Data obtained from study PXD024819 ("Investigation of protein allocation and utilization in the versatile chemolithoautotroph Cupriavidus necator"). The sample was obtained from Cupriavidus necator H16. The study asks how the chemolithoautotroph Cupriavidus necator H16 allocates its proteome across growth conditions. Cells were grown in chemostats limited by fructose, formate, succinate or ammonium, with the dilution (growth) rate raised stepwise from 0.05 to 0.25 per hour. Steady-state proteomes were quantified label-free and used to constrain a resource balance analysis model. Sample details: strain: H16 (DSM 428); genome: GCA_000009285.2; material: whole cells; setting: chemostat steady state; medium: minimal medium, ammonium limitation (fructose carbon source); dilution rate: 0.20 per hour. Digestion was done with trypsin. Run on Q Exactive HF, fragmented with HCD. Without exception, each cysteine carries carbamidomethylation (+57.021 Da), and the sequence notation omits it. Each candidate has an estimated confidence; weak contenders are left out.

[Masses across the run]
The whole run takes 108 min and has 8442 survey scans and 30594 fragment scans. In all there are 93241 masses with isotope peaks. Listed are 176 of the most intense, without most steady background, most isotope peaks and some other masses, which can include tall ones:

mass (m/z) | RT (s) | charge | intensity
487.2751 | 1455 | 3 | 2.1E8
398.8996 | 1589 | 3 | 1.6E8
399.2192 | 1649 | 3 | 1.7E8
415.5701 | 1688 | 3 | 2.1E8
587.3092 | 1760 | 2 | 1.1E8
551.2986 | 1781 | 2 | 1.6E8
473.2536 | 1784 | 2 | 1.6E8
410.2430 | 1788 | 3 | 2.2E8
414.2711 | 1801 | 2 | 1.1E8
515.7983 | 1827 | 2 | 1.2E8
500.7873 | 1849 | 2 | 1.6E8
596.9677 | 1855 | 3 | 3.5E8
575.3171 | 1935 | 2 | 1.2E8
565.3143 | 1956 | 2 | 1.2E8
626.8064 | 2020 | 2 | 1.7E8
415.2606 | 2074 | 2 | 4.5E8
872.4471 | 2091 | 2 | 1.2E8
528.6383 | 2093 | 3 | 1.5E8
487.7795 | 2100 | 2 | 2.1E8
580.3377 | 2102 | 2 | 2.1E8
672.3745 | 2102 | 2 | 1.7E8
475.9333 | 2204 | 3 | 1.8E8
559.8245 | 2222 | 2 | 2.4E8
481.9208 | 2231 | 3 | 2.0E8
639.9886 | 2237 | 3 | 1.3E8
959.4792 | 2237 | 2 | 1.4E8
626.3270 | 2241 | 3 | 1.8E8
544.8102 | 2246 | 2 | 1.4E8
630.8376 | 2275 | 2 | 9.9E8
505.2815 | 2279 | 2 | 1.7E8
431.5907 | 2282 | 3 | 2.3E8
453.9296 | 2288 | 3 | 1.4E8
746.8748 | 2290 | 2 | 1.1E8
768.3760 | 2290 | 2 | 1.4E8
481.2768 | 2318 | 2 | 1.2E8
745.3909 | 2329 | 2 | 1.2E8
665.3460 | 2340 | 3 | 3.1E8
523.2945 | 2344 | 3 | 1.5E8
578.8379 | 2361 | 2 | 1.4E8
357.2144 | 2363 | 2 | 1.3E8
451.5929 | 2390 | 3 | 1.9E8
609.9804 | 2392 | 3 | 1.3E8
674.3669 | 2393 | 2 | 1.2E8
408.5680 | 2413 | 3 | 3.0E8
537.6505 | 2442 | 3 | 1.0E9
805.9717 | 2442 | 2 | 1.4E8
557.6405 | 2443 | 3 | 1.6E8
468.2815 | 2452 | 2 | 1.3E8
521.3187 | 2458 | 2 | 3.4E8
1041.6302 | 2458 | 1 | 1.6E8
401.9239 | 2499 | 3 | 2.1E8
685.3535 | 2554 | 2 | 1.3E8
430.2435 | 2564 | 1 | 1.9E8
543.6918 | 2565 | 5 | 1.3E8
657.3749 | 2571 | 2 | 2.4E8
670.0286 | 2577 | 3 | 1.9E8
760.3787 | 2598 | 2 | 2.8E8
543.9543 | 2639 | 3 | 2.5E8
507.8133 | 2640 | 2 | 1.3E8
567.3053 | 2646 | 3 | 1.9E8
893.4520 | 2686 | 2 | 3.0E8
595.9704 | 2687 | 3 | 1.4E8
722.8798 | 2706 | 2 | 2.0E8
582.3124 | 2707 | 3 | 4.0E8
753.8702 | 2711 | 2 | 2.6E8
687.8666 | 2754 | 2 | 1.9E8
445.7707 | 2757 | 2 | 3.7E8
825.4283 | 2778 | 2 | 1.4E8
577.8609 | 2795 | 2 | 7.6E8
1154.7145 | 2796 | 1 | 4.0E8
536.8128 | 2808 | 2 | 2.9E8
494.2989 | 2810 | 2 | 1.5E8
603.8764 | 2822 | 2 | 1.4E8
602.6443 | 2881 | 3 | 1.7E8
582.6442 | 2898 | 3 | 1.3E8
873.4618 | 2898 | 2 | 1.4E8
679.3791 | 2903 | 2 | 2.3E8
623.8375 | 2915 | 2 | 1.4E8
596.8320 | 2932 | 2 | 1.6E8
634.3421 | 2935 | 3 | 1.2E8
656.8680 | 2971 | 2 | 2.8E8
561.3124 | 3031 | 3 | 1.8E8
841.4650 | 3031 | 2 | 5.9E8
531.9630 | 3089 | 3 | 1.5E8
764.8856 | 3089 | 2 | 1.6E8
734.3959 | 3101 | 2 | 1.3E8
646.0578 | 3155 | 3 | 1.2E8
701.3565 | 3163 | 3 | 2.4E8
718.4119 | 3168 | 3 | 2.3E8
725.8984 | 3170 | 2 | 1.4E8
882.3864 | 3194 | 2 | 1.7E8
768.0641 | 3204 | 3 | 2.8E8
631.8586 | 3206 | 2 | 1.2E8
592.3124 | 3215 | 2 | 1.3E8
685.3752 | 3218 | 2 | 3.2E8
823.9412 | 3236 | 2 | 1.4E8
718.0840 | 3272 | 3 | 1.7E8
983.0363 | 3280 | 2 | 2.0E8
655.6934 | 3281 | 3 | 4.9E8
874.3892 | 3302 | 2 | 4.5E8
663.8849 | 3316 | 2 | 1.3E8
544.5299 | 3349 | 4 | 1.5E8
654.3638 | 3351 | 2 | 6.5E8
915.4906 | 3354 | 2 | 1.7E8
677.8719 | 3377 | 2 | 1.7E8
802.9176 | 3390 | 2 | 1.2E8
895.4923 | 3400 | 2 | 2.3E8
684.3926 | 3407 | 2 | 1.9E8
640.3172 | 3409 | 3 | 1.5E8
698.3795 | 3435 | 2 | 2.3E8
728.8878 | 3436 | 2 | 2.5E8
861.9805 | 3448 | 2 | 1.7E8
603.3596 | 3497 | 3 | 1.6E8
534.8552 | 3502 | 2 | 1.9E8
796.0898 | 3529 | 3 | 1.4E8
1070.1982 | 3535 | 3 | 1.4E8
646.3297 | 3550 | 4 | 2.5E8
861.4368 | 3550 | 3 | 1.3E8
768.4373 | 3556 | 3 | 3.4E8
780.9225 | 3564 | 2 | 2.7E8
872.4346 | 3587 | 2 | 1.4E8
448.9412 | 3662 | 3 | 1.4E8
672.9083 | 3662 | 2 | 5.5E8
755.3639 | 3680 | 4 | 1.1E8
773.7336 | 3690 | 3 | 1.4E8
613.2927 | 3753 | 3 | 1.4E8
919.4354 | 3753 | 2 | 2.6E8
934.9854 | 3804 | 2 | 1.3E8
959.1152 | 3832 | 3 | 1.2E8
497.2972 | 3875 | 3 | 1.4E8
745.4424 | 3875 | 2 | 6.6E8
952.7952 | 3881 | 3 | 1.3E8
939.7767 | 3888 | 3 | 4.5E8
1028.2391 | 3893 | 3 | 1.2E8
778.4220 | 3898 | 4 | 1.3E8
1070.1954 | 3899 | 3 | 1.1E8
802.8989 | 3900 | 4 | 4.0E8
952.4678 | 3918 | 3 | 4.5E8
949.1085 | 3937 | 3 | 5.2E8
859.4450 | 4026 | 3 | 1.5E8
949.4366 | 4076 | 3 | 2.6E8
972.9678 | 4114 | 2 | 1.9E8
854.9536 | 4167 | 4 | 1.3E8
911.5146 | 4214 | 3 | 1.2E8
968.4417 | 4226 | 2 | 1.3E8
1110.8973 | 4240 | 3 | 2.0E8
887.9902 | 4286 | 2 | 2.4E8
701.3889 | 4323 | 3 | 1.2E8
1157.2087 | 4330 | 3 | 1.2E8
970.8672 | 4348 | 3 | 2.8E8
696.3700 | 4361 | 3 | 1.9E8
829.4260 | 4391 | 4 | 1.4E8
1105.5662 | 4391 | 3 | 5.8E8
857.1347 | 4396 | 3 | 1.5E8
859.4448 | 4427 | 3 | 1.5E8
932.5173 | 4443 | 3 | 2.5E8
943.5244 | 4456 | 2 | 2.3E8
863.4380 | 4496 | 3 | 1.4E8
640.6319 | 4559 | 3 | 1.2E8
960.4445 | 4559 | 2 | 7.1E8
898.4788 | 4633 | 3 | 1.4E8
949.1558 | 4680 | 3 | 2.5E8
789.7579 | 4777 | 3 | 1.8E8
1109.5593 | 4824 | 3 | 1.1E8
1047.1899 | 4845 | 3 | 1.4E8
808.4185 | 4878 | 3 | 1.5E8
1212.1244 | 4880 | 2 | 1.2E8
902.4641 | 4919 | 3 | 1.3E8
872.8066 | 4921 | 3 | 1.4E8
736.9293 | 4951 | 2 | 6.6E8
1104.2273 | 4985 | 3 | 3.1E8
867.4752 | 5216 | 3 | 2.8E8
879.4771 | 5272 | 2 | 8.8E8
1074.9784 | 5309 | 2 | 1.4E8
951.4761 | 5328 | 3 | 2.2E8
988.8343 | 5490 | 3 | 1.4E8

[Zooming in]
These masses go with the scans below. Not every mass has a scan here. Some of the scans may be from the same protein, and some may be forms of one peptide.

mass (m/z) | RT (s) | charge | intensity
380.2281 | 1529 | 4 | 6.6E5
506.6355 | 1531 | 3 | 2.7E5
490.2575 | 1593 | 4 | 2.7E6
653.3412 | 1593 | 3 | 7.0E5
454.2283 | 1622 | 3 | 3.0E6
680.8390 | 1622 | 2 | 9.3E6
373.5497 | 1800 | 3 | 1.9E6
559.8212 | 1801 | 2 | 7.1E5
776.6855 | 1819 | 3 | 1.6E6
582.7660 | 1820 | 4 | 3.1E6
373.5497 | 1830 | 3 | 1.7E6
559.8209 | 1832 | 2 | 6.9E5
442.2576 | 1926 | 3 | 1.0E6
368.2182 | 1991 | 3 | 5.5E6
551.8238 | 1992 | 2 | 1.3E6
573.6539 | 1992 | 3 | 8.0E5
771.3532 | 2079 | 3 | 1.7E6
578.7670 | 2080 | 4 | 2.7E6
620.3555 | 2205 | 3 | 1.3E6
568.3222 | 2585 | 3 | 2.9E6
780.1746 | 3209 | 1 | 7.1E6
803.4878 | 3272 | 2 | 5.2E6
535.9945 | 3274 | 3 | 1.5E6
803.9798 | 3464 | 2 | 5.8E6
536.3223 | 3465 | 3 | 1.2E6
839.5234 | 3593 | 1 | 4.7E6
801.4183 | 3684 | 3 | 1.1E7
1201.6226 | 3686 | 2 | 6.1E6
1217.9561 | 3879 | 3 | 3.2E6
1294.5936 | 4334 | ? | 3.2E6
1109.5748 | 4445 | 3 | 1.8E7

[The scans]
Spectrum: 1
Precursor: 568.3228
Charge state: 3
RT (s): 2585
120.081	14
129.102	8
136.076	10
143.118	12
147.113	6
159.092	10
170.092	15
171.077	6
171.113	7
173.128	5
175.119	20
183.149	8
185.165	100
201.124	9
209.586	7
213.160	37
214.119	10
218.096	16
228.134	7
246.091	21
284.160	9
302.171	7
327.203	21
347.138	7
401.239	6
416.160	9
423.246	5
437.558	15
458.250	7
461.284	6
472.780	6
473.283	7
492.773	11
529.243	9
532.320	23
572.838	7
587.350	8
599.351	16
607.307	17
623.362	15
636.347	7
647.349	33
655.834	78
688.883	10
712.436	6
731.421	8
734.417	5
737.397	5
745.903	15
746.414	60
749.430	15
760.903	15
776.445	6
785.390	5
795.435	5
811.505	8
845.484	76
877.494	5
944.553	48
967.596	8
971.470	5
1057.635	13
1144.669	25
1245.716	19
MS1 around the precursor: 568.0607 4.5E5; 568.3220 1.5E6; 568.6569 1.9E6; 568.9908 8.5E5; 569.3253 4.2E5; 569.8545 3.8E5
Peak annotations: 175.12 y1, 461.28 y4, 532.32 y5, 647.35 y6, 746.41 y7, 845.48 y8, 423.25 y8++, 944.55 y9, 472.78 y9++, 1057.64 y10, 1144.67 y11, 572.84 y11++, 1245.72 y12, 623.36 y12++, 688.88 y13++, 745.90 y14++, 795.44 y15++, 213.16 b2, 327.20 b3, 737.40 y14-NH3++, 185.17 a2, 173.13 internal-SL-CO, 201.12 internal-SL, 214.12 internal-VN, 218.10 internal-NM-CO, 246.09 internal-NM, 284.16 internal-TSL-H2O, 302.17 internal-TSL, 347.14 internal-NMT, 401.24 internal-TSLV, 473.28 y9++ 13C
ID: IVNMTSLVVVDASAKR (99%)
Source protein: Malic enzyme (NAD-binding) (maeA, Q0K6Z3)

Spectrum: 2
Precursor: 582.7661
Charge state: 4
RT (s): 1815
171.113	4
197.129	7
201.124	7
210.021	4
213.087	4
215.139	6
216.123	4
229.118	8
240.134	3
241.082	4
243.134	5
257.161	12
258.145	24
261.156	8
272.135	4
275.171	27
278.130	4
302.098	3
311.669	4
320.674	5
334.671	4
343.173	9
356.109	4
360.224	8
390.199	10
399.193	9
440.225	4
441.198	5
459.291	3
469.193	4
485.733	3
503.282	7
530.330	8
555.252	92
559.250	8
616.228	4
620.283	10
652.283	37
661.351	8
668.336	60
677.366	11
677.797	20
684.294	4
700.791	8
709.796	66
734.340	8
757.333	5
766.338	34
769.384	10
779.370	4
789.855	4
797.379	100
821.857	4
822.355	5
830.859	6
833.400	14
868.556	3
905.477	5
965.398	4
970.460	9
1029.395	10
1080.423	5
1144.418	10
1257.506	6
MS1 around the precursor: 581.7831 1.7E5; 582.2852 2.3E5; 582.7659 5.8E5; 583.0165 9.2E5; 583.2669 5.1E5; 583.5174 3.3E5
Peak annotations: 275.17 y2, 390.20 y3, 503.28 y4, 661.35 y6, 833.40 y8, 970.46 y9, 485.73 y9++, 559.25 y10++, 652.28 y12++, 709.80 y13++, 766.34 y14++, 830.86 y15++, 272.14 b2, 343.17 b3, 440.23 b4, 555.25 b5, 278.13 b5++, 668.34 b6, 334.67 b6++, 797.38 b7, 399.19 b7++, 257.16 y2-H2O, 258.15 y2-NH3, 620.28 y12-CH4SO++, 677.80 y13-CH4SO++, 700.79 y13-H2O++, 734.34 y14-CH4SO++, 757.33 y14-H2O++, 821.86 y15-H2O++, 779.37 b7-H2O, 769.38 a7, 201.12 internal-DL-CO, 213.09 internal-PD, 215.14 internal-LE-CO, 229.12 internal-DL, 243.13 internal-LE, 302.10 internal-DGE, 822.36 y15-H2O++ 13C
ID: DRAPDLEIDGEM[+15.9949]HGDSALDQK (99%)
Source protein: Malic enzyme (NAD-binding) (maeA, Q0K6Z3)

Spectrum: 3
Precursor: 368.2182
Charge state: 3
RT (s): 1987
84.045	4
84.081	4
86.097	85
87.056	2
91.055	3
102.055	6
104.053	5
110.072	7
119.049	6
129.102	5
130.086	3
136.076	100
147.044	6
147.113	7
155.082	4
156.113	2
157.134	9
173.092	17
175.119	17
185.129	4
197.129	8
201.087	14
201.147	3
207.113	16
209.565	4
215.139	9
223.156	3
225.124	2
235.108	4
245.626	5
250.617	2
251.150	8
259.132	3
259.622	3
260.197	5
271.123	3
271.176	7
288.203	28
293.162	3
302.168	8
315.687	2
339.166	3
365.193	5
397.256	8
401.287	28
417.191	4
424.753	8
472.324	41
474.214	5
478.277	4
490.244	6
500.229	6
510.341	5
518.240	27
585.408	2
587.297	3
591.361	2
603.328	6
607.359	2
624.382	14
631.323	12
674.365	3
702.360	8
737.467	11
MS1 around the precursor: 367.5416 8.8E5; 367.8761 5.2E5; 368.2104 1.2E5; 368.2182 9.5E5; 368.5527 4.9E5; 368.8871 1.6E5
Peak annotations: 175.12 y1, 288.20 y2, 401.29 y3, 201.15 y3++, 472.32 y4, 585.41 y5, 417.19 b3, 518.24 b4, 259.62 b4++, 631.32 b5, 702.36 b6, 271.18 y2-NH3, 271.12 b2-NH3, 500.23 b4-H2O, 250.62 b4-H2O++, 490.24 a4, 603.33 a5, 674.37 a6, 157.13 internal-LA-CO, 185.13 internal-LA, 197.13 internal-TL-H2O, 215.14 internal-TL, 84.05 Imm-E-H2O, 86.10 Imm-L/I, 102.06 Imm-E, 104.05 Imm-M
ID: MRETLAILR (99%)
Source protein: Malic enzyme (NAD-binding) (maeA, Q0K6Z3)

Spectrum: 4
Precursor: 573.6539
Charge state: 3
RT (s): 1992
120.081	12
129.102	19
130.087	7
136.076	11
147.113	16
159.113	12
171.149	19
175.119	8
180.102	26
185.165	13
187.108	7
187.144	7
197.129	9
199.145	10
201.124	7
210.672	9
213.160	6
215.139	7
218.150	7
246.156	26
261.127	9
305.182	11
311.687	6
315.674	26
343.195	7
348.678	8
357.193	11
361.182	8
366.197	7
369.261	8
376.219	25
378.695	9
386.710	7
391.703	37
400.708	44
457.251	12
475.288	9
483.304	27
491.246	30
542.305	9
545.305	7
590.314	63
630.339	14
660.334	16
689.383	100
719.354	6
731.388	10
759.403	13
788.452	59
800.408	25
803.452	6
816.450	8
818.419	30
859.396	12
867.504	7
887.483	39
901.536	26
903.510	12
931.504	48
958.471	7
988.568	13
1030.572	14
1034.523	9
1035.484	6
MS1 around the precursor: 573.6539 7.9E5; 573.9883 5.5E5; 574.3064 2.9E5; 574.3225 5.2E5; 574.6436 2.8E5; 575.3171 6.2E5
Peak annotations: 147.11 y1, 218.15 y2, 305.18 y3, 376.22 y4, 491.25 y5, 590.31 y6, 689.38 y7, 788.45 y8, 901.54 y9, 988.57 y10, 369.26 b3, 483.30 b4, 630.34 b5, 315.67 b5++, 731.39 b6, 366.20 b6++, 818.42 b7, 931.50 b8, 1030.57 b9, 129.10 y1-H2O, 130.09 y1-NH3, 201.12 y2-NH3, 180.10 y4-NH3++, 357.19 b6-H2O++, 800.41 b7-H2O, 400.71 b7-H2O++, 867.50 b8-CH4SO, 457.25 b8-H2O++, 903.51 a8, 171.15 internal-VV-CO, 185.17 internal-IV-CO, 199.15 internal-VV, 213.16 internal-IV
ID: RIVNM[+15.9949]TSLVVVDASAK (99%)
Source protein: Malic enzyme (NAD-binding) (maeA, Q0K6Z3)

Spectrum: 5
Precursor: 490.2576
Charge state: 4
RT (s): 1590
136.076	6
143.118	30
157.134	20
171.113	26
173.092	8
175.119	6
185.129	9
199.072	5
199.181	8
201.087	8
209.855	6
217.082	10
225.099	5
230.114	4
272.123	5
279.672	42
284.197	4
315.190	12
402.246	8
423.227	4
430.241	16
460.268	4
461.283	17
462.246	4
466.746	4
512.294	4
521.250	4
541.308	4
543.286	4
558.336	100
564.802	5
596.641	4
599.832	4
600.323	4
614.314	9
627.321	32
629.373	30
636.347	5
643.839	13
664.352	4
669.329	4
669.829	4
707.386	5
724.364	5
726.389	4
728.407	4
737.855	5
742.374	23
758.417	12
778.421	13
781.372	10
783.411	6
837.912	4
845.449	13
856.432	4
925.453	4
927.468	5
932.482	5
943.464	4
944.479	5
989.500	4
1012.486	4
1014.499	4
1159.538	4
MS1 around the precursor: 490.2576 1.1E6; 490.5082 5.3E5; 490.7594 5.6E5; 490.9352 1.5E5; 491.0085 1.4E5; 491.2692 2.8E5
Peak annotations: 461.28 y4, 558.34 y5, 279.67 y5++, 629.37 y6, 315.19 y6++, 758.42 y7, 845.45 y8, 423.23 y8++, 932.48 y9, 466.75 y9++, 989.50 y10, 669.33 y13++, 737.86 y14++, 781.37 y15++, 521.25 y15+++, 837.91 y16++, 596.64 y17+++, 171.11 b2, 284.20 b3, 541.31 y5-NH3, 143.12 a2, 157.13 internal-AL-CO, 173.09 internal-EA-CO, 185.13 internal-AL, 199.07 internal-SE-H2O, 201.09 internal-EA, 217.08 internal-SE, 225.10 internal-SH, 669.83 y13++ 13C
ID: VALLSHSNFGSSEAPSARK (99%)
Source protein: Malic enzyme (NAD-binding) (maeA, Q0K6Z3)

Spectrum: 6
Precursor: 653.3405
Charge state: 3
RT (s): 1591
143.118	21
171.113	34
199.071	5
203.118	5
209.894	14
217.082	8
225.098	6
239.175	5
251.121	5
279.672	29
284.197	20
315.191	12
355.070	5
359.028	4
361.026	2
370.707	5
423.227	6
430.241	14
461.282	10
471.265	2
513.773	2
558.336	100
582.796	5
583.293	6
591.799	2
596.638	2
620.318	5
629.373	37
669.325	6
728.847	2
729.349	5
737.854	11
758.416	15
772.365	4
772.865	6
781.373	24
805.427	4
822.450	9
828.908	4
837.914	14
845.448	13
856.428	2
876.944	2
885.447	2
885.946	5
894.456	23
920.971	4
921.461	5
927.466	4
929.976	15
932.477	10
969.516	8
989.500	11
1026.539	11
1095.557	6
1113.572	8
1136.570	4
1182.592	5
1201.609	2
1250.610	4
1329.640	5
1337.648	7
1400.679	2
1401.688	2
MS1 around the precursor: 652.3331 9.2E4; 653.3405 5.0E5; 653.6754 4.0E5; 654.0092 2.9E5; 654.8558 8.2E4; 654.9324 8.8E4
Same neutral mass as scan 5, in a different charge state and at about the same time. Shared peaks include that scan's y8++, y9, y10, y13++, y14++, y15++, y16++ and y17+++.
Peak annotations: 461.28 y4, 558.34 y5, 279.67 y5++, 629.37 y6, 315.19 y6++, 758.42 y7, 845.45 y8, 423.23 y8++, 932.48 y9, 989.50 y10, 1136.57 y11, 1250.61 y12, 1337.65 y13, 669.33 y13++, 737.85 y14++, 781.37 y15++, 837.91 y16++, 894.46 y17++, 596.64 y17+++, 929.98 y18++, 620.32 y18+++, 171.11 b2, 284.20 b3, 822.45 b8, 969.52 b9, 1026.54 b10, 513.77 b10++, 1113.57 b11, 1329.64 b13, 1400.68 b14, 370.71 y7-H2O++, 728.85 y14-H2O++, 729.35 y14-NH3++, 772.37 y15-H2O++, 772.87 y15-NH3++, 828.91 y16-H2O++, 885.45 y17-H2O++, 885.95 y17-NH3++, 920.97 y18-H2O++, 921.46 y18-NH3++, 805.43 b8-NH3, 1095.56 b11-H2O, 1182.59 b12-H2O, 591.80 b12-H2O++, 143.12 a2, 199.07 internal-SE-H2O, 217.08 internal-SE, 225.10 internal-SH, 1401.69 b14 13C
ID: VALLSHSNFGSSEAPSARK (99%)
Source protein: Malic enzyme (NAD-binding) (maeA, Q0K6Z3)

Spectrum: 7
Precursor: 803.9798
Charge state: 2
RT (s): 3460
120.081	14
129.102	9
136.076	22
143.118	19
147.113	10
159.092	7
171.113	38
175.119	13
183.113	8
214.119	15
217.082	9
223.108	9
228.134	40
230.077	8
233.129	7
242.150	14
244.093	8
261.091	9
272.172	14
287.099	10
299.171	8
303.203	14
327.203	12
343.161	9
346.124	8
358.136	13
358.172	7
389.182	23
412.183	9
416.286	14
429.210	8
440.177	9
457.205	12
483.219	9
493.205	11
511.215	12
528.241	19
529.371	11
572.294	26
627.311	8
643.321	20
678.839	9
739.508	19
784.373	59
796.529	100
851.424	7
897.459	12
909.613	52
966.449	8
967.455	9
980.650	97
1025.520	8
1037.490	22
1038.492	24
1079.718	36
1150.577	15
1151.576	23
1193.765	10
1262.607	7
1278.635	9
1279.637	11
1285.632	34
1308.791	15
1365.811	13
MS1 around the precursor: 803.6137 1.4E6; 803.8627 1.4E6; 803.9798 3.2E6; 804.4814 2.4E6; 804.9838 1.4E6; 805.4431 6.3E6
Peak annotations: 147.11 y1, 303.20 y3, 416.29 y4, 529.37 y5, 739.51 y7, 796.53 y8, 909.61 y9, 980.65 y10, 1079.72 y11, 1193.77 y12, 1308.79 y13, 1365.81 y14, 171.11 b2, 242.15 b3, 299.17 b4, 528.24 b6, 627.31 b7, 129.10 y1-H2O, 511.22 b6-NH3, 851.42 b10-NH3, 143.12 a2, 214.12 internal-NV, 230.08 internal-N[+0.9840]N, 244.09 internal-AGN[+0.9840], 287.10 internal-GN[+0.9840]N, 358.14 internal-AGN[+0.9840]N
ID: VAAGN[+0.9840]NVAIGPILLGVK (90%); else VAAGNN[+0.9840]VAIGPILLGVK (5%)
Source protein: Malic enzyme (NAD-binding) (maeA, Q0K6Z3)

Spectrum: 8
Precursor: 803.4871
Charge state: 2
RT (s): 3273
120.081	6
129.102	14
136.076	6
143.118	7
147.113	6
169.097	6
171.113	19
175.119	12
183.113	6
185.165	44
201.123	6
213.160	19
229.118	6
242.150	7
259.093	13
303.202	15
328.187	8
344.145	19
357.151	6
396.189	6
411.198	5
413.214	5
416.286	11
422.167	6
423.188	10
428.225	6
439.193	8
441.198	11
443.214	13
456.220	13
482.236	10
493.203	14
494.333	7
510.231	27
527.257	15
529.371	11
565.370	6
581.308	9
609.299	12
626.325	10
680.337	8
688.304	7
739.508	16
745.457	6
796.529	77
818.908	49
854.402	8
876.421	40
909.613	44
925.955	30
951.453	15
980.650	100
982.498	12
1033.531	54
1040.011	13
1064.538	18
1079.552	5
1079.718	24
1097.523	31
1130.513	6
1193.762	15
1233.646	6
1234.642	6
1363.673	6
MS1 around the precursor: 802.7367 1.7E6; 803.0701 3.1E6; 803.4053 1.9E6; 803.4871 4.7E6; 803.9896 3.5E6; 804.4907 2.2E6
Against scan 7, the neutral mass is about 0.99 Da lighter. The peaks in common include scan 7's y4, y5, y7, y8, y9, y10, y11 and y12. Shifted by that mass: that scan's b6 to 527.26, b7 to 626.33.
Peak annotations: 147.11 y1, 303.20 y3, 416.29 y4, 529.37 y5, 739.51 y7, 796.53 y8, 909.61 y9, 980.65 y10, 1079.72 y11, 1193.76 y12, 171.11 b2, 242.15 b3, 413.21 b5, 527.26 b6, 626.33 b7, 129.10 y1-H2O, 396.19 b5-NH3, 510.23 b6-NH3, 609.30 b7-NH3, 680.34 b8-NH3, 143.12 a2, 357.15 internal-AGNN, 494.33 internal-PILLG
ID: VAAGNNVAIGPILLGVK (99%)
Source protein: Malic enzyme (NAD-binding) (maeA, Q0K6Z3)

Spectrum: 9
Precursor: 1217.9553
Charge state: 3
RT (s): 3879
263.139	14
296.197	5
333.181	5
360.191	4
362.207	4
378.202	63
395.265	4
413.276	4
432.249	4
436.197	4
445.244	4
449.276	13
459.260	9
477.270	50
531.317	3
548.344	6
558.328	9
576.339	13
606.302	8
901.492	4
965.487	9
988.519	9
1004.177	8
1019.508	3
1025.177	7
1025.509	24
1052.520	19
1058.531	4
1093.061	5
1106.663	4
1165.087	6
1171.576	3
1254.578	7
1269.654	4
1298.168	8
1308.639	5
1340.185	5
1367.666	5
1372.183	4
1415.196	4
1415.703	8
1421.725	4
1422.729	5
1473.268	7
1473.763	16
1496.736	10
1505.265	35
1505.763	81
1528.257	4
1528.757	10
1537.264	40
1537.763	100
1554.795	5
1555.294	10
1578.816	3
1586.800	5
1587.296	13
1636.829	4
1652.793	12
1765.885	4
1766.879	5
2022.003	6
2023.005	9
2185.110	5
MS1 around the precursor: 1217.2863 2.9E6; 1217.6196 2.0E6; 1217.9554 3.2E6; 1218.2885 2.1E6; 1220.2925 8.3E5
Peak annotations: nothing assigned
ID: no peptide assigned

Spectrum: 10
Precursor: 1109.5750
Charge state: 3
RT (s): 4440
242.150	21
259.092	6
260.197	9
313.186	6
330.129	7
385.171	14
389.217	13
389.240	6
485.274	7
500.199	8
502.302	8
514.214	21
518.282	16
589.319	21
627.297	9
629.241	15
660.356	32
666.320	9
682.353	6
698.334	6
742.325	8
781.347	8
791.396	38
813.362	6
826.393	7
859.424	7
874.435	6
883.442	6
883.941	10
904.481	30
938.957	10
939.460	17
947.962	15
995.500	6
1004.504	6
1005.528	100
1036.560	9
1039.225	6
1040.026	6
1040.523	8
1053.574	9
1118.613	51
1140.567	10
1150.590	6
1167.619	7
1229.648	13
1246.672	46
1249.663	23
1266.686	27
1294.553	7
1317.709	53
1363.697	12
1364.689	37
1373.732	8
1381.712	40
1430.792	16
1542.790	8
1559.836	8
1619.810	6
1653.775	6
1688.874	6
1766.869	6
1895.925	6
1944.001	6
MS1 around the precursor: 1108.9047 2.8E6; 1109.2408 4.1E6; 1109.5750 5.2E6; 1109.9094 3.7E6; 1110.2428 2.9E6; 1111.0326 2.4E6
Peak annotations: 260.20 y2, 389.24 y3, 518.28 y4, 589.32 y5, 660.36 y6, 791.40 y7, 904.48 y8, 1005.53 y9, 1118.61 y10, 1246.67 y11, 1317.71 y12, 1430.79 y13, 1559.84 y14, 1688.87 y15, 1944.00 y18, 242.15 b2, 389.22 b3, 502.30 b4, 1053.57 b9, 1167.62 b10, 1266.69 b11, 1381.71 b12, 883.44 b16++, 947.96 b17++, 1004.50 b18++, 1040.03 b19++, 1229.65 y11-NH3, 485.27 b4-NH3, 1150.59 b10-NH3, 1249.66 b11-NH3, 1363.70 b12-H2O, 1364.69 b12-NH3, 682.35 b12-H2O++, 1619.81 b15-NH3, 874.44 b16-H2O++, 938.96 b17-H2O++, 995.50 b18-H2O++, 259.09 internal-EE, 313.19 internal-VNV, 330.13 internal-AEE, 385.17 internal-PSAE, 514.21 internal-PSAEE, 627.30 internal-PSAEEL, 883.94 b16++ 13C, 939.46 b17-H2O++ 13C, 1040.52 b19++ 13C
ID: QIFLVDTHVNVDPSAEELAQITLMAAEELK selected as M+2 (95%)
Source protein: Malic enzyme (NAD-binding) (maeA, Q0K6Z3)

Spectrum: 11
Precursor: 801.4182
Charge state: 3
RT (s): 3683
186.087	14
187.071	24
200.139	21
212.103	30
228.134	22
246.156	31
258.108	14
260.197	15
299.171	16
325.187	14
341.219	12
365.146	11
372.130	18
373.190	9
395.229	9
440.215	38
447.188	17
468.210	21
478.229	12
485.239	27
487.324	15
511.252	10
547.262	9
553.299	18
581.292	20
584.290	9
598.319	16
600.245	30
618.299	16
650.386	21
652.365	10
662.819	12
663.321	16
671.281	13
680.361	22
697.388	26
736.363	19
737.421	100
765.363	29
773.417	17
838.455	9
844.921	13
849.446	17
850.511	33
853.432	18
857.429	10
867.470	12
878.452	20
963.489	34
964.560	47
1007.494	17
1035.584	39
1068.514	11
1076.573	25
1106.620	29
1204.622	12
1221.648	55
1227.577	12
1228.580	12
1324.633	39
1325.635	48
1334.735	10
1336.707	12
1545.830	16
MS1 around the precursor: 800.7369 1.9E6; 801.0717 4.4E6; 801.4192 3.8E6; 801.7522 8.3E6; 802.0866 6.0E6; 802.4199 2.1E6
Peak annotations: 260.20 y2, 487.32 y4, 650.39 y5, 737.42 y6, 850.51 y7, 1035.58 y9, 1106.62 y10, 1221.65 y11, 1334.74 y12, 1545.83 y14, 773.42 y14++, 853.43 y15++, 187.07 b2, 258.11 b3, 485.24 b5, 598.32 b6, 697.39 b7, 1068.51 b10, 1204.62 y11-NH3, 844.92 y15-NH3++, 468.21 b5-NH3, 581.29 b6-NH3, 680.36 b7-NH3, 186.09 internal-AN, 200.14 internal-NL-CO, 212.10 internal-PN, 228.13 internal-NL, 299.17 internal-ANL, 325.19 internal-PNI, 341.22 internal-NLL, 365.15 internal-SYN, 373.19 internal-LVC, 440.22 internal-PNID, 478.23 internal-NISY, 511.25 internal-PNIDA
ID: GEANLLVCPNIDAANISYNLLK (99%)
Source protein: Malic enzyme (NAD-binding) (maeA, Q0K6Z3)

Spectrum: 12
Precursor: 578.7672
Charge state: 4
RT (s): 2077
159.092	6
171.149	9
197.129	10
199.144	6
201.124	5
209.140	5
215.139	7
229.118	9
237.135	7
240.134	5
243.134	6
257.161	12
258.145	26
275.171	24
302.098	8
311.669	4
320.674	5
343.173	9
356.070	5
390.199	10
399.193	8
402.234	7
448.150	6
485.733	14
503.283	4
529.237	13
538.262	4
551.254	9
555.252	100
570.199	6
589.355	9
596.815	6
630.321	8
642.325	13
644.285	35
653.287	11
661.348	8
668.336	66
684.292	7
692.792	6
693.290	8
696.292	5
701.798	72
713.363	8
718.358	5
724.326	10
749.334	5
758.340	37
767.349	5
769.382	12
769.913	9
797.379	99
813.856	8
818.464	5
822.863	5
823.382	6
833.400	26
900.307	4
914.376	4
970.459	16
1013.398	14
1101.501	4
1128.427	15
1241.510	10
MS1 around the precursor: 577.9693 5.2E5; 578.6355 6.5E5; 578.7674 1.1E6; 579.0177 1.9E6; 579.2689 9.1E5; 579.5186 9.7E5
Compared with scan 2, the neutral mass is about 16.00 Da lighter. The peaks in common include scan 2's b7++, y2, y3, y4, y6, y8, y9 and y9++. Shifted by that mass, divided by the ion's charge: scan 2's y10++ to 551.25, y12++ to 644.29, y13++ to 701.80, y14++ to 758.34, y15++ to 822.86.
Peak annotations: 275.17 y2, 390.20 y3, 503.28 y4, 661.35 y6, 833.40 y8, 970.46 y9, 485.73 y9++, 1101.50 y10, 551.25 y10++, 644.29 y12++, 701.80 y13++, 758.34 y14++, 822.86 y15++, 343.17 b3, 555.25 b5, 668.34 b6, 797.38 b7, 399.19 b7++, 257.16 y2-H2O, 258.15 y2-NH3, 692.79 y13-H2O++, 693.29 y13-NH3++, 749.33 y14-H2O++, 813.86 y15-H2O++, 769.38 a7, 201.12 internal-DL-CO, 215.14 internal-LE-CO, 229.12 internal-DL, 243.13 internal-LE, 302.10 internal-DGE
ID: DRAPDLEIDGEMHGDSALDQK (99%)
Source protein: Malic enzyme (NAD-binding) (maeA, Q0K6Z3)

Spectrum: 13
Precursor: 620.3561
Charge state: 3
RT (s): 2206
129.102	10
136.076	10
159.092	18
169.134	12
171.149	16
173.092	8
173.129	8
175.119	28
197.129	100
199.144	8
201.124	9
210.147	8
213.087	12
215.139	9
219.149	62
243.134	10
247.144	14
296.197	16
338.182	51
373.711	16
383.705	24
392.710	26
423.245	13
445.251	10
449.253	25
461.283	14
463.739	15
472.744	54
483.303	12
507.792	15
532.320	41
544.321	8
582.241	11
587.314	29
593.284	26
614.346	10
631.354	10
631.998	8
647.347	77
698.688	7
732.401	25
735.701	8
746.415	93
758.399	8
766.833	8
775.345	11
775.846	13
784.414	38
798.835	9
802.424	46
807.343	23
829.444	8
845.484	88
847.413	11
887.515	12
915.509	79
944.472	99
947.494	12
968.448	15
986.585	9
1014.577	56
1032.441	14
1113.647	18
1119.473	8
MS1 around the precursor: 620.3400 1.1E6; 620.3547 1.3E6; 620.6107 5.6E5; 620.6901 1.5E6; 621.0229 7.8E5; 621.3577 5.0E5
Compared with scan 1, the neutral mass is about 156.10 Da heavier. The peaks in common include scan 1's y1, y4, y5, y6, y7, y8 and y8++. Shifted by that mass: scan 1's b3 to 483.30 (b4 here).
Peak annotations: 175.12 y1, 461.28 y4, 532.32 y5, 647.35 y6, 746.42 y7, 373.71 y7++, 845.48 y8, 423.25 y8++, 483.30 b4, 614.35 b5, 802.42 b7, 915.51 b8, 1014.58 b9, 507.79 b9++, 1113.65 b10, 784.41 b7-H2O, 392.71 b7-H2O++, 449.25 b8-H2O++, 887.52 a8, 986.59 a9, 171.15 internal-VV-CO, 173.13 internal-SL-CO, 199.14 internal-VV, 201.12 internal-SL
ID: RIVNMTSLVVVDASAKR (99%)
Source protein: Malic enzyme (NAD-binding) (maeA, Q0K6Z3)

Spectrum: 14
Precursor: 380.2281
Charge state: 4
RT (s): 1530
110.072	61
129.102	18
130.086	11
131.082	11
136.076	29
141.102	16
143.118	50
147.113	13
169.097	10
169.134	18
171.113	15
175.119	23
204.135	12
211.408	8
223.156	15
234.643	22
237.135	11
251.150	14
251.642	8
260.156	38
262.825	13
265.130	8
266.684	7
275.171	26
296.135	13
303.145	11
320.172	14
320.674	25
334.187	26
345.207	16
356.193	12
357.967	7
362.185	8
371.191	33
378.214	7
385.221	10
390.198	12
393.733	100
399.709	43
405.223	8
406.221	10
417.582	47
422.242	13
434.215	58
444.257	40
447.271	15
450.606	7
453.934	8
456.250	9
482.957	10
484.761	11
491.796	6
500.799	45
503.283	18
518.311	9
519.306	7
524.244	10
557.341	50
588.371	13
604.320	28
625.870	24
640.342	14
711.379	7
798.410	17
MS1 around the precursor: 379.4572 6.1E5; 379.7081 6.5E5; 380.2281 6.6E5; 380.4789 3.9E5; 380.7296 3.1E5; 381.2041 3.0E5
Peak annotations: 175.12 y1, 345.21 y6++, 393.73 y7++, 262.83 y7+++, 444.26 y8++, 500.80 y9++, 557.34 y10++, 625.87 y11++, 417.58 y11+++, 450.61 y12+++, 482.96 y13+++, 169.10 b2, 405.22 b4, 518.31 b5, 385.22 y7-NH3++, 491.80 y9-H2O++, 141.10 a2, 334.19 internal-PVH, 447.27 internal-PVHI, 110.07 Imm-H
ID: APVHILTPSATVRR (99%)
Source protein: Malic enzyme (NAD-binding) (maeA, Q0K6Z3)
Probable co-eluting peptide: YRNIGISAHIDAGK/4 at m/z 379.46, with 147.11 y1, 204.14 y2, 275.17 y3, 320.17 b2, 390.20 y4, 434.22 b3, 503.28 y5, 604.32 b5, 640.34 y6, 711.38 y7, 798.41 y8

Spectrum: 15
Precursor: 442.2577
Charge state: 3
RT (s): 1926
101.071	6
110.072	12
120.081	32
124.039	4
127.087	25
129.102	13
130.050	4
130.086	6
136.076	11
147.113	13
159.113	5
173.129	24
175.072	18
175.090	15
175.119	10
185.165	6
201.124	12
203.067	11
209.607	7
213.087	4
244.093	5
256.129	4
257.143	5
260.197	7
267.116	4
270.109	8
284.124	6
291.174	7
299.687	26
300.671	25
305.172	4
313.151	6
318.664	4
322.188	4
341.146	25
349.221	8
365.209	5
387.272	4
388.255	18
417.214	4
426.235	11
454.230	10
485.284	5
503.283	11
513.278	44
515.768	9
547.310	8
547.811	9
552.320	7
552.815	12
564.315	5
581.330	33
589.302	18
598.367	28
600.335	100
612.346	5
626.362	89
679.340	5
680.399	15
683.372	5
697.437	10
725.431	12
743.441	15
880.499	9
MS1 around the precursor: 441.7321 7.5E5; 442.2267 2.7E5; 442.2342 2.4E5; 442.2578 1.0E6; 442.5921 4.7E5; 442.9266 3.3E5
Peak annotations: 147.11 y1, 260.20 y2, 388.26 y4, 503.28 y5, 600.34 y6, 300.67 y6++, 513.28 b4, 257.14 b4++, 626.36 b5, 725.43 b6, 129.10 y1-H2O, 130.09 y1-NH3, 127.09 b2-NH3++, 305.17 b5-NH3++, 485.28 a4, 598.37 a5, 697.44 a6, 213.09 internal-PD, 244.09 internal-DQ, 270.11 internal-PDG, 341.15 internal-PDGA, 454.23 internal-PDGAL, 101.07 Imm-Q
ID: LRDQLVPDGALK (99%)
Source protein: Malic enzyme (NAD-binding) (maeA, Q0K6Z3)

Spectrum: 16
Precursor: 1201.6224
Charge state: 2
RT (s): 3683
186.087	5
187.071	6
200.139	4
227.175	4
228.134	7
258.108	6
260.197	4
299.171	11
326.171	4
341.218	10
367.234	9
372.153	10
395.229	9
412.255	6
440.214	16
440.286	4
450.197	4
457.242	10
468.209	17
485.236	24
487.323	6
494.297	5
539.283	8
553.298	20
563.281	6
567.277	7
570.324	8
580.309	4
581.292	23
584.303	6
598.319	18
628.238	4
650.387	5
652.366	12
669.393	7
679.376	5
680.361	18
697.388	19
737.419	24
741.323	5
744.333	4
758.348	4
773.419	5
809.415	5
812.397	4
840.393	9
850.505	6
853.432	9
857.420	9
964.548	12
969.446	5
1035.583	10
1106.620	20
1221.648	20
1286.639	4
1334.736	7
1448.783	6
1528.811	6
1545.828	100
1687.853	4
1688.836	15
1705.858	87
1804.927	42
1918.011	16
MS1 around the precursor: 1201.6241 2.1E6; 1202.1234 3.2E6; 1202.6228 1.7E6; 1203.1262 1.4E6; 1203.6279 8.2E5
The same neutral mass as scan 11, in a different charge state and at about the same time. Shared peaks include scan 11's y7, y9, y10, y11, y12, y14, y14++ and y15++.
Peak annotations: 260.20 y2, 487.32 y4, 650.39 y5, 737.42 y6, 850.51 y7, 964.55 y8, 1035.58 y9, 1106.62 y10, 1221.65 y11, 1334.74 y12, 1448.78 y13, 1545.83 y14, 773.42 y14++, 1705.86 y15, 853.43 y15++, 1804.93 y16, 1918.01 y17, 187.07 b2, 258.11 b3, 372.15 b4, 485.24 b5, 598.32 b6, 697.39 b7, 857.42 b8, 1528.81 y14-NH3, 1687.85 y15-H2O, 1688.84 y15-NH3, 468.21 b5-NH3, 580.31 b6-H2O, 581.29 b6-NH3, 679.38 b7-H2O, 680.36 b7-NH3, 840.39 b8-NH3, 457.24 a5, 570.32 a6, 669.39 a7, 186.09 internal-AN, 200.14 internal-NL-CO, 227.18 internal-LL, 228.13 internal-NL, 299.17 internal-ANL, 341.22 internal-NLL, 412.26 internal-ANLL, 440.21 internal-PNID, 440.29 internal-NLLV
ID: GEANLLVCPNIDAANISYNLLK (99%)
Source protein: Malic enzyme (NAD-binding) (maeA, Q0K6Z3)

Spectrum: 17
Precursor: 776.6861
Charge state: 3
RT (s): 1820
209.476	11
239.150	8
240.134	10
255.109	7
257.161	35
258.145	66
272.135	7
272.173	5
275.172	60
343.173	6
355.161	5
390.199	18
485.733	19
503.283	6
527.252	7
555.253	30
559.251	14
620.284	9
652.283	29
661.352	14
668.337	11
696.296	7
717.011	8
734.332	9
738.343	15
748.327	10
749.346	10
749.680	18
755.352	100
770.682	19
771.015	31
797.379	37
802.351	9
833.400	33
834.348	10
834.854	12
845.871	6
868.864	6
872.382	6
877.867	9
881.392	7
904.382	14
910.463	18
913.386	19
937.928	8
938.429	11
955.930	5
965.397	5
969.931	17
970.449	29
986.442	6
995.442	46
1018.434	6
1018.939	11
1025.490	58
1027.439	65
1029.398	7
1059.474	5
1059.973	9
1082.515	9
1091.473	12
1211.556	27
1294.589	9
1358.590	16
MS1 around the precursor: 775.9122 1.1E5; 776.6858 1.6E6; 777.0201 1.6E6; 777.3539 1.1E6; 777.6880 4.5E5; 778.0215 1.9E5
The same neutral mass as scan 2, at another charge and at about the same time. Shared peaks include that scan's y2, y3, y4, y6, y8, y9++, y10++ and y12++.
Peak annotations: 275.17 y2, 390.20 y3, 503.28 y4, 661.35 y6, 833.40 y8, 485.73 y9++, 559.25 y10++, 652.28 y12++, 738.34 y20+++, 272.14 b2, 343.17 b3, 555.25 b5, 668.34 b6, 797.38 b7, 910.46 b8, 1025.49 b9, 1082.52 b10, 1211.56 b11, 1358.59 b12, 748.33 b13++, 834.35 b15++, 877.87 b16++, 913.39 b17++, 969.93 b18++, 1027.44 b19++, 1091.47 b20++, 257.16 y2-H2O, 258.15 y2-NH3, 527.25 y10-CH4SO++, 620.28 y12-CH4SO++, 255.11 b2-NH3, 1294.59 b12-CH4SO, 868.86 b16-H2O++, 904.38 b17-H2O++, 1018.43 b19-H2O++, 755.35 prec-CH4SO+++, 770.68 prec-H2O+++, 771.02 prec-NH3+++, 834.85 b15++ 13C, 1018.94 b19-H2O++ 13C
ID: DRAPDLEIDGEM[+15.9949]HGDSALDQK (99%)
Source protein: Malic enzyme (NAD-binding) (maeA, Q0K6Z3)

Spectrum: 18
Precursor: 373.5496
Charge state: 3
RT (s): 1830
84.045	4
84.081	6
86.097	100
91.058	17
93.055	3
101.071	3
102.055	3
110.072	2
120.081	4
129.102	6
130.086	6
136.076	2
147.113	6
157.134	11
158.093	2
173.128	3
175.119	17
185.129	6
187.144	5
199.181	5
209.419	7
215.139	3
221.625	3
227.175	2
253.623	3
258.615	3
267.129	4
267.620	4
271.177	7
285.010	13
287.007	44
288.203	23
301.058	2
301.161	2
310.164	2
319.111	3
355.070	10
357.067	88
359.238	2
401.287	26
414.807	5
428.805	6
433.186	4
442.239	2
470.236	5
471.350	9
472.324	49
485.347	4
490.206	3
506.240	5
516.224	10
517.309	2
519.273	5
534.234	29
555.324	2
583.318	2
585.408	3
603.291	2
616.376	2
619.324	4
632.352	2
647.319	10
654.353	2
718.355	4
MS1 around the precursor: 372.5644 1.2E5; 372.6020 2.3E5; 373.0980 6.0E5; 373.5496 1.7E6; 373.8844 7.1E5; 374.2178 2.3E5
Compared with scan 3, this peptide measures about 15.99 Da heavier. Recurring here: that scan's y1, y2, y3, y4 and y5. Moved by the same mass, divided by the ion's charge: that scan's b3 to 433.19, b4 to 534.23, b4++ to 267.62, b5 to 647.32, b6 to 718.36.
Peak annotations: 175.12 y1, 288.20 y2, 401.29 y3, 472.32 y4, 585.41 y5, 433.19 b3, 534.23 b4, 267.62 b4++, 647.32 b5, 718.36 b6, 158.09 y1-NH3, 271.18 y2-NH3, 470.24 b4-CH4SO, 516.22 b4-H2O, 258.62 b4-H2O++, 583.32 b5-CH4SO, 654.35 b6-CH4SO, 506.24 a4, 619.32 a5, 157.13 internal-LA-CO, 185.13 internal-LA, 187.14 internal-TL-CO, 199.18 internal-IL-CO, 215.14 internal-TL, 227.18 internal-IL, 84.05 Imm-E-H2O, 86.10 Imm-L/I, 102.06 Imm-E
ID: M[+15.9949]RETLAILR (99%)
Source protein: Malic enzyme (NAD-binding) (maeA, Q0K6Z3)

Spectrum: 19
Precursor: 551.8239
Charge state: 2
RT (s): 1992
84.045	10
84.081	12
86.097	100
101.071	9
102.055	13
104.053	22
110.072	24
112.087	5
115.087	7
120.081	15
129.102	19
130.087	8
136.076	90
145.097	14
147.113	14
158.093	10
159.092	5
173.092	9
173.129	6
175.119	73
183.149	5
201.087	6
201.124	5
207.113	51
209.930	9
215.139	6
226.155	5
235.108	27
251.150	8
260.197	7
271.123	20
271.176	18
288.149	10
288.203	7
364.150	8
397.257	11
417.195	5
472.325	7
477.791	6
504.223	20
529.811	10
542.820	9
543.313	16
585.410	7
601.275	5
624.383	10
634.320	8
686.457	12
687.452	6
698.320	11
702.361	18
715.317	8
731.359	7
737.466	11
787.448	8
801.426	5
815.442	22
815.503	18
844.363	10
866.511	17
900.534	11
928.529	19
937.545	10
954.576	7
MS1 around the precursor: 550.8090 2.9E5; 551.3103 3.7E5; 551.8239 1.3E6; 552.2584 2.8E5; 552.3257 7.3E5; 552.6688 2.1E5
The same neutral mass as scan 3, at another charge and at about the same time. Shared peaks include that scan's b3, b6, y1, y2, y4 and y5.
Peak annotations: 175.12 y1, 288.20 y2, 472.33 y4, 585.41 y5, 686.46 y6, 815.50 y7, 288.15 b2, 417.20 b3, 702.36 b6, 815.44 b7, 928.53 b8, 158.09 y1-NH3, 271.18 y2-NH3, 954.58 y8-NH3, 477.79 y8-NH3++, 271.12 b2-NH3, 787.45 a7, 900.53 a8, 542.82 prec-H2O++, 543.31 prec-NH3++, 215.14 internal-TL, 84.05 Imm-E-H2O, 86.10 Imm-L/I, 102.06 Imm-E, 104.05 Imm-M, 112.09 Imm-R-NH3
ID: MRETLAILR (99%)
Source protein: Malic enzyme (NAD-binding) (maeA, Q0K6Z3)

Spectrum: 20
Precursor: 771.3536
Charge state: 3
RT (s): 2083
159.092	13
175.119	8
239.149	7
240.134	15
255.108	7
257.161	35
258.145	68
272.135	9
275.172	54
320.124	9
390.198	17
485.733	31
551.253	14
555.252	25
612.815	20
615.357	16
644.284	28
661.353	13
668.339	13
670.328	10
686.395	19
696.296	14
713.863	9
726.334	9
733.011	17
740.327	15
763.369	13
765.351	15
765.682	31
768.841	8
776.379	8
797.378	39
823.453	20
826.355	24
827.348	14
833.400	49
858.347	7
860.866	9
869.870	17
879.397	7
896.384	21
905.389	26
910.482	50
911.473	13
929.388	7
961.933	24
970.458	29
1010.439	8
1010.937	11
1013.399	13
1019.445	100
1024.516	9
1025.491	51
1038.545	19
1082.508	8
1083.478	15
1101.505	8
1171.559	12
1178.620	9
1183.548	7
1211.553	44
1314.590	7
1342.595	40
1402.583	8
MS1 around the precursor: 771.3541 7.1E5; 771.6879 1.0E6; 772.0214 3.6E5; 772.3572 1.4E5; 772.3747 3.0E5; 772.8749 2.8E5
Same neutral mass as scan 12, in a different charge state and at about the same time. Shared peaks include that scan's y3, y6, y8, y9, y9++, y10, y10++ and y12++.
Peak annotations: 275.17 y2, 390.20 y3, 661.35 y6, 776.38 y7, 833.40 y8, 970.46 y9, 485.73 y9++, 1101.51 y10, 551.25 y10++, 644.28 y12++, 1402.58 y13, 879.40 y16++, 733.01 y20+++, 272.14 b2, 555.25 b5, 668.34 b6, 797.38 b7, 1025.49 b9, 1082.51 b10, 1211.55 b11, 1342.60 b12, 740.33 b13++, 768.84 b14++, 826.36 b15++, 869.87 b16++, 905.39 b17++, 961.93 b18++, 1019.45 b19++, 1083.48 b20++, 257.16 y2-H2O, 258.15 y2-NH3, 255.11 b2-NH3, 860.87 b16-H2O++, 896.38 b17-H2O++, 1010.44 b19-H2O++, 1010.94 b19-NH3++, 765.35 prec-H2O+++, 765.68 prec-NH3+++
ID: DRAPDLEIDGEMHGDSALDQK (99%)
Source protein: Malic enzyme (NAD-binding) (maeA, Q0K6Z3)

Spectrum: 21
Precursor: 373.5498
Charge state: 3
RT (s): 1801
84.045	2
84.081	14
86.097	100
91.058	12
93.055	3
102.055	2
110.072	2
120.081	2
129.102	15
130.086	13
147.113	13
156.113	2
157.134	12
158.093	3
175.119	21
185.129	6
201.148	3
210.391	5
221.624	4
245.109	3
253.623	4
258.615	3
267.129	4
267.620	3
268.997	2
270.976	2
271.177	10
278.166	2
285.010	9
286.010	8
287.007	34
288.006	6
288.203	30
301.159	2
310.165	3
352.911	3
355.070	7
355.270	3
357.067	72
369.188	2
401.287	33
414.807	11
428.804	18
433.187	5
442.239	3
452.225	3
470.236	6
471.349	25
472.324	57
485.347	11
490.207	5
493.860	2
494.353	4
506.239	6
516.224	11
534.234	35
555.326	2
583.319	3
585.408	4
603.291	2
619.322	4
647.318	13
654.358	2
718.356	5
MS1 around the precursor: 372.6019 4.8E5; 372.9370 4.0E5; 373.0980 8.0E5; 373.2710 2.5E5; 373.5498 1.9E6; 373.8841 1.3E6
The same precursor as scan 18 and at about the same time. Shared peaks include scan 18's b4++, b5, b6, y1, y2, y3, y4 and y5.
Peak annotations: 175.12 y1, 288.20 y2, 401.29 y3, 201.15 y3++, 472.32 y4, 585.41 y5, 433.19 b3, 534.23 b4, 267.62 b4++, 647.32 b5, 718.36 b6, 158.09 y1-NH3, 271.18 y2-NH3, 369.19 b3-CH4SO, 470.24 b4-CH4SO, 516.22 b4-H2O, 258.62 b4-H2O++, 583.32 b5-CH4SO, 654.36 b6-CH4SO, 506.24 a4, 619.32 a5, 157.13 internal-LA-CO, 185.13 internal-LA, 84.05 Imm-E-H2O, 86.10 Imm-L/I, 102.06 Imm-E
ID: M[+15.9949]RETLAILR (99%)
Source protein: Malic enzyme (NAD-binding) (maeA, Q0K6Z3)

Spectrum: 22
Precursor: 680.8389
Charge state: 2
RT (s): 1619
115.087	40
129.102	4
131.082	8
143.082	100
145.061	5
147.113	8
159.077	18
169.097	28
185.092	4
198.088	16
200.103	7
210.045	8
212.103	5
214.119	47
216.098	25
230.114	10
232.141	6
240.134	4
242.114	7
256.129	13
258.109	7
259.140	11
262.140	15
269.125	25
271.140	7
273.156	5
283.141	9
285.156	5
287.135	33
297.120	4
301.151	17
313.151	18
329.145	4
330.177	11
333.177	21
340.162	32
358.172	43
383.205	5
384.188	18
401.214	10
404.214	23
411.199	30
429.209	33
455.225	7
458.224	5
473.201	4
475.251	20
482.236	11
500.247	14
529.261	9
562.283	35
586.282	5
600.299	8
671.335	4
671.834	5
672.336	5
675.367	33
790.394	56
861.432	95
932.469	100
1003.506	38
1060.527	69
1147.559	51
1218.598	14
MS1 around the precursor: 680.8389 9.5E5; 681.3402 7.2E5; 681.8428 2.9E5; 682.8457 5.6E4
Peak annotations: 147.11 y1, 262.14 y2, 333.18 y3, 404.21 y4, 475.25 y5, 562.28 y6, 675.37 y7, 790.39 y8, 861.43 y9, 932.47 y10, 1003.51 y11, 1060.53 y12, 1147.56 y13, 1218.60 y14, 143.08 b2, 214.12 b3, 301.15 b4, 358.17 b5, 429.21 b6, 500.25 b7, 129.10 y1-H2O, 458.22 y5-NH3, 283.14 b4-H2O, 340.16 b5-H2O, 411.20 b6-H2O, 482.24 b7-H2O, 115.09 a2, 273.16 a4, 330.18 a5, 401.21 a6, 671.83 prec-H2O++, 131.08 internal-AS-CO, 145.06 internal-SG, 159.08 internal-AS, 198.09 internal-ASG-H2O, 200.10 internal-GAA, 212.10 internal-AAS-H2O, 216.10 internal-ASG, 230.11 internal-AAS, 258.11 internal-AAD, 271.14 internal-GAAA, 287.14 internal-AASG, 329.15 internal-AAAD, 672.34 prec-H2O++ 13C
ID: AAASGAAADLSAAADK (99%)
Source protein: LIPOPROTEIN (H16_A3341, Q0K6G1)

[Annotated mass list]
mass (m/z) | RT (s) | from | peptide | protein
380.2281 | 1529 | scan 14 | APVHILTPSATVRR | maeA
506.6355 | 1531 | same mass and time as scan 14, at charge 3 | APVHILTPSATVRR | maeA
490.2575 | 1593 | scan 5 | VALLSHSNFGSSEAPSARK | maeA
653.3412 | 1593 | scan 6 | VALLSHSNFGSSEAPSARK | maeA
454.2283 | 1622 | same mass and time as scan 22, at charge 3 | AAASGAAADLSAAADK | LIPOPROTEIN (Q0K6G1)
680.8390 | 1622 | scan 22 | AAASGAAADLSAAADK | LIPOPROTEIN (Q0K6G1)
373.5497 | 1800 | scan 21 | M[+15.9949]RETLAILR | maeA
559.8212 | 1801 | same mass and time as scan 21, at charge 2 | M[+15.9949]RETLAILR | maeA
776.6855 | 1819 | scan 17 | DRAPDLEIDGEM[+15.9949]HGDSALDQK | maeA
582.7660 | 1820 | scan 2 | DRAPDLEIDGEM[+15.9949]HGDSALDQK | maeA
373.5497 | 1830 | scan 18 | M[+15.9949]RETLAILR | maeA
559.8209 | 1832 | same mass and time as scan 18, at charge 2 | M[+15.9949]RETLAILR | maeA
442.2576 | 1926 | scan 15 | LRDQLVPDGALK | maeA
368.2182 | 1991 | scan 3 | MRETLAILR | maeA
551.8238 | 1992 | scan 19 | MRETLAILR | maeA
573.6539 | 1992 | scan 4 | RIVNM[+15.9949]TSLVVVDASAK | maeA
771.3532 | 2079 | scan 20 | DRAPDLEIDGEMHGDSALDQK | maeA
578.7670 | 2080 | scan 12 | DRAPDLEIDGEMHGDSALDQK | maeA
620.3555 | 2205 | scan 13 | RIVNMTSLVVVDASAKR | maeA
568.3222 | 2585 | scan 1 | IVNMTSLVVVDASAKR | maeA
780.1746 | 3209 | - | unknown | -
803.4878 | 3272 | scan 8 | VAAGNNVAIGPILLGVK | maeA
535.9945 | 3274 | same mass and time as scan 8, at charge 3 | VAAGNNVAIGPILLGVK | maeA
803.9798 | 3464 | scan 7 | VAAGN[+0.9840]NVAIGPILLGVK (site uncertain) | maeA
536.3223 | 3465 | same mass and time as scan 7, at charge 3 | VAAGN[+0.9840]NVAIGPILLGVK (site uncertain) | maeA
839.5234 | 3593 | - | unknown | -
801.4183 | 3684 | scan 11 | GEANLLVCPNIDAANISYNLLK | maeA
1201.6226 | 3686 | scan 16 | GEANLLVCPNIDAANISYNLLK | maeA
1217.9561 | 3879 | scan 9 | unknown | -
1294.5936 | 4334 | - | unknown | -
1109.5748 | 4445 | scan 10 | QIFLVDTHVNVDPSAEELAQITLMAAEELK selected as M+2 | maeA

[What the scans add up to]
- Scans 1, 2, 3, 4, 5, 6, 7, 8, 10, 11, 12, 13, 14, 15, 16, 17, 18, 19, 20 and 21: 11 peptides of Malic enzyme (NAD-binding) (maeA, Q0K6Z3). These scans cover residues 608-637 and 645-774 of its 774 residues.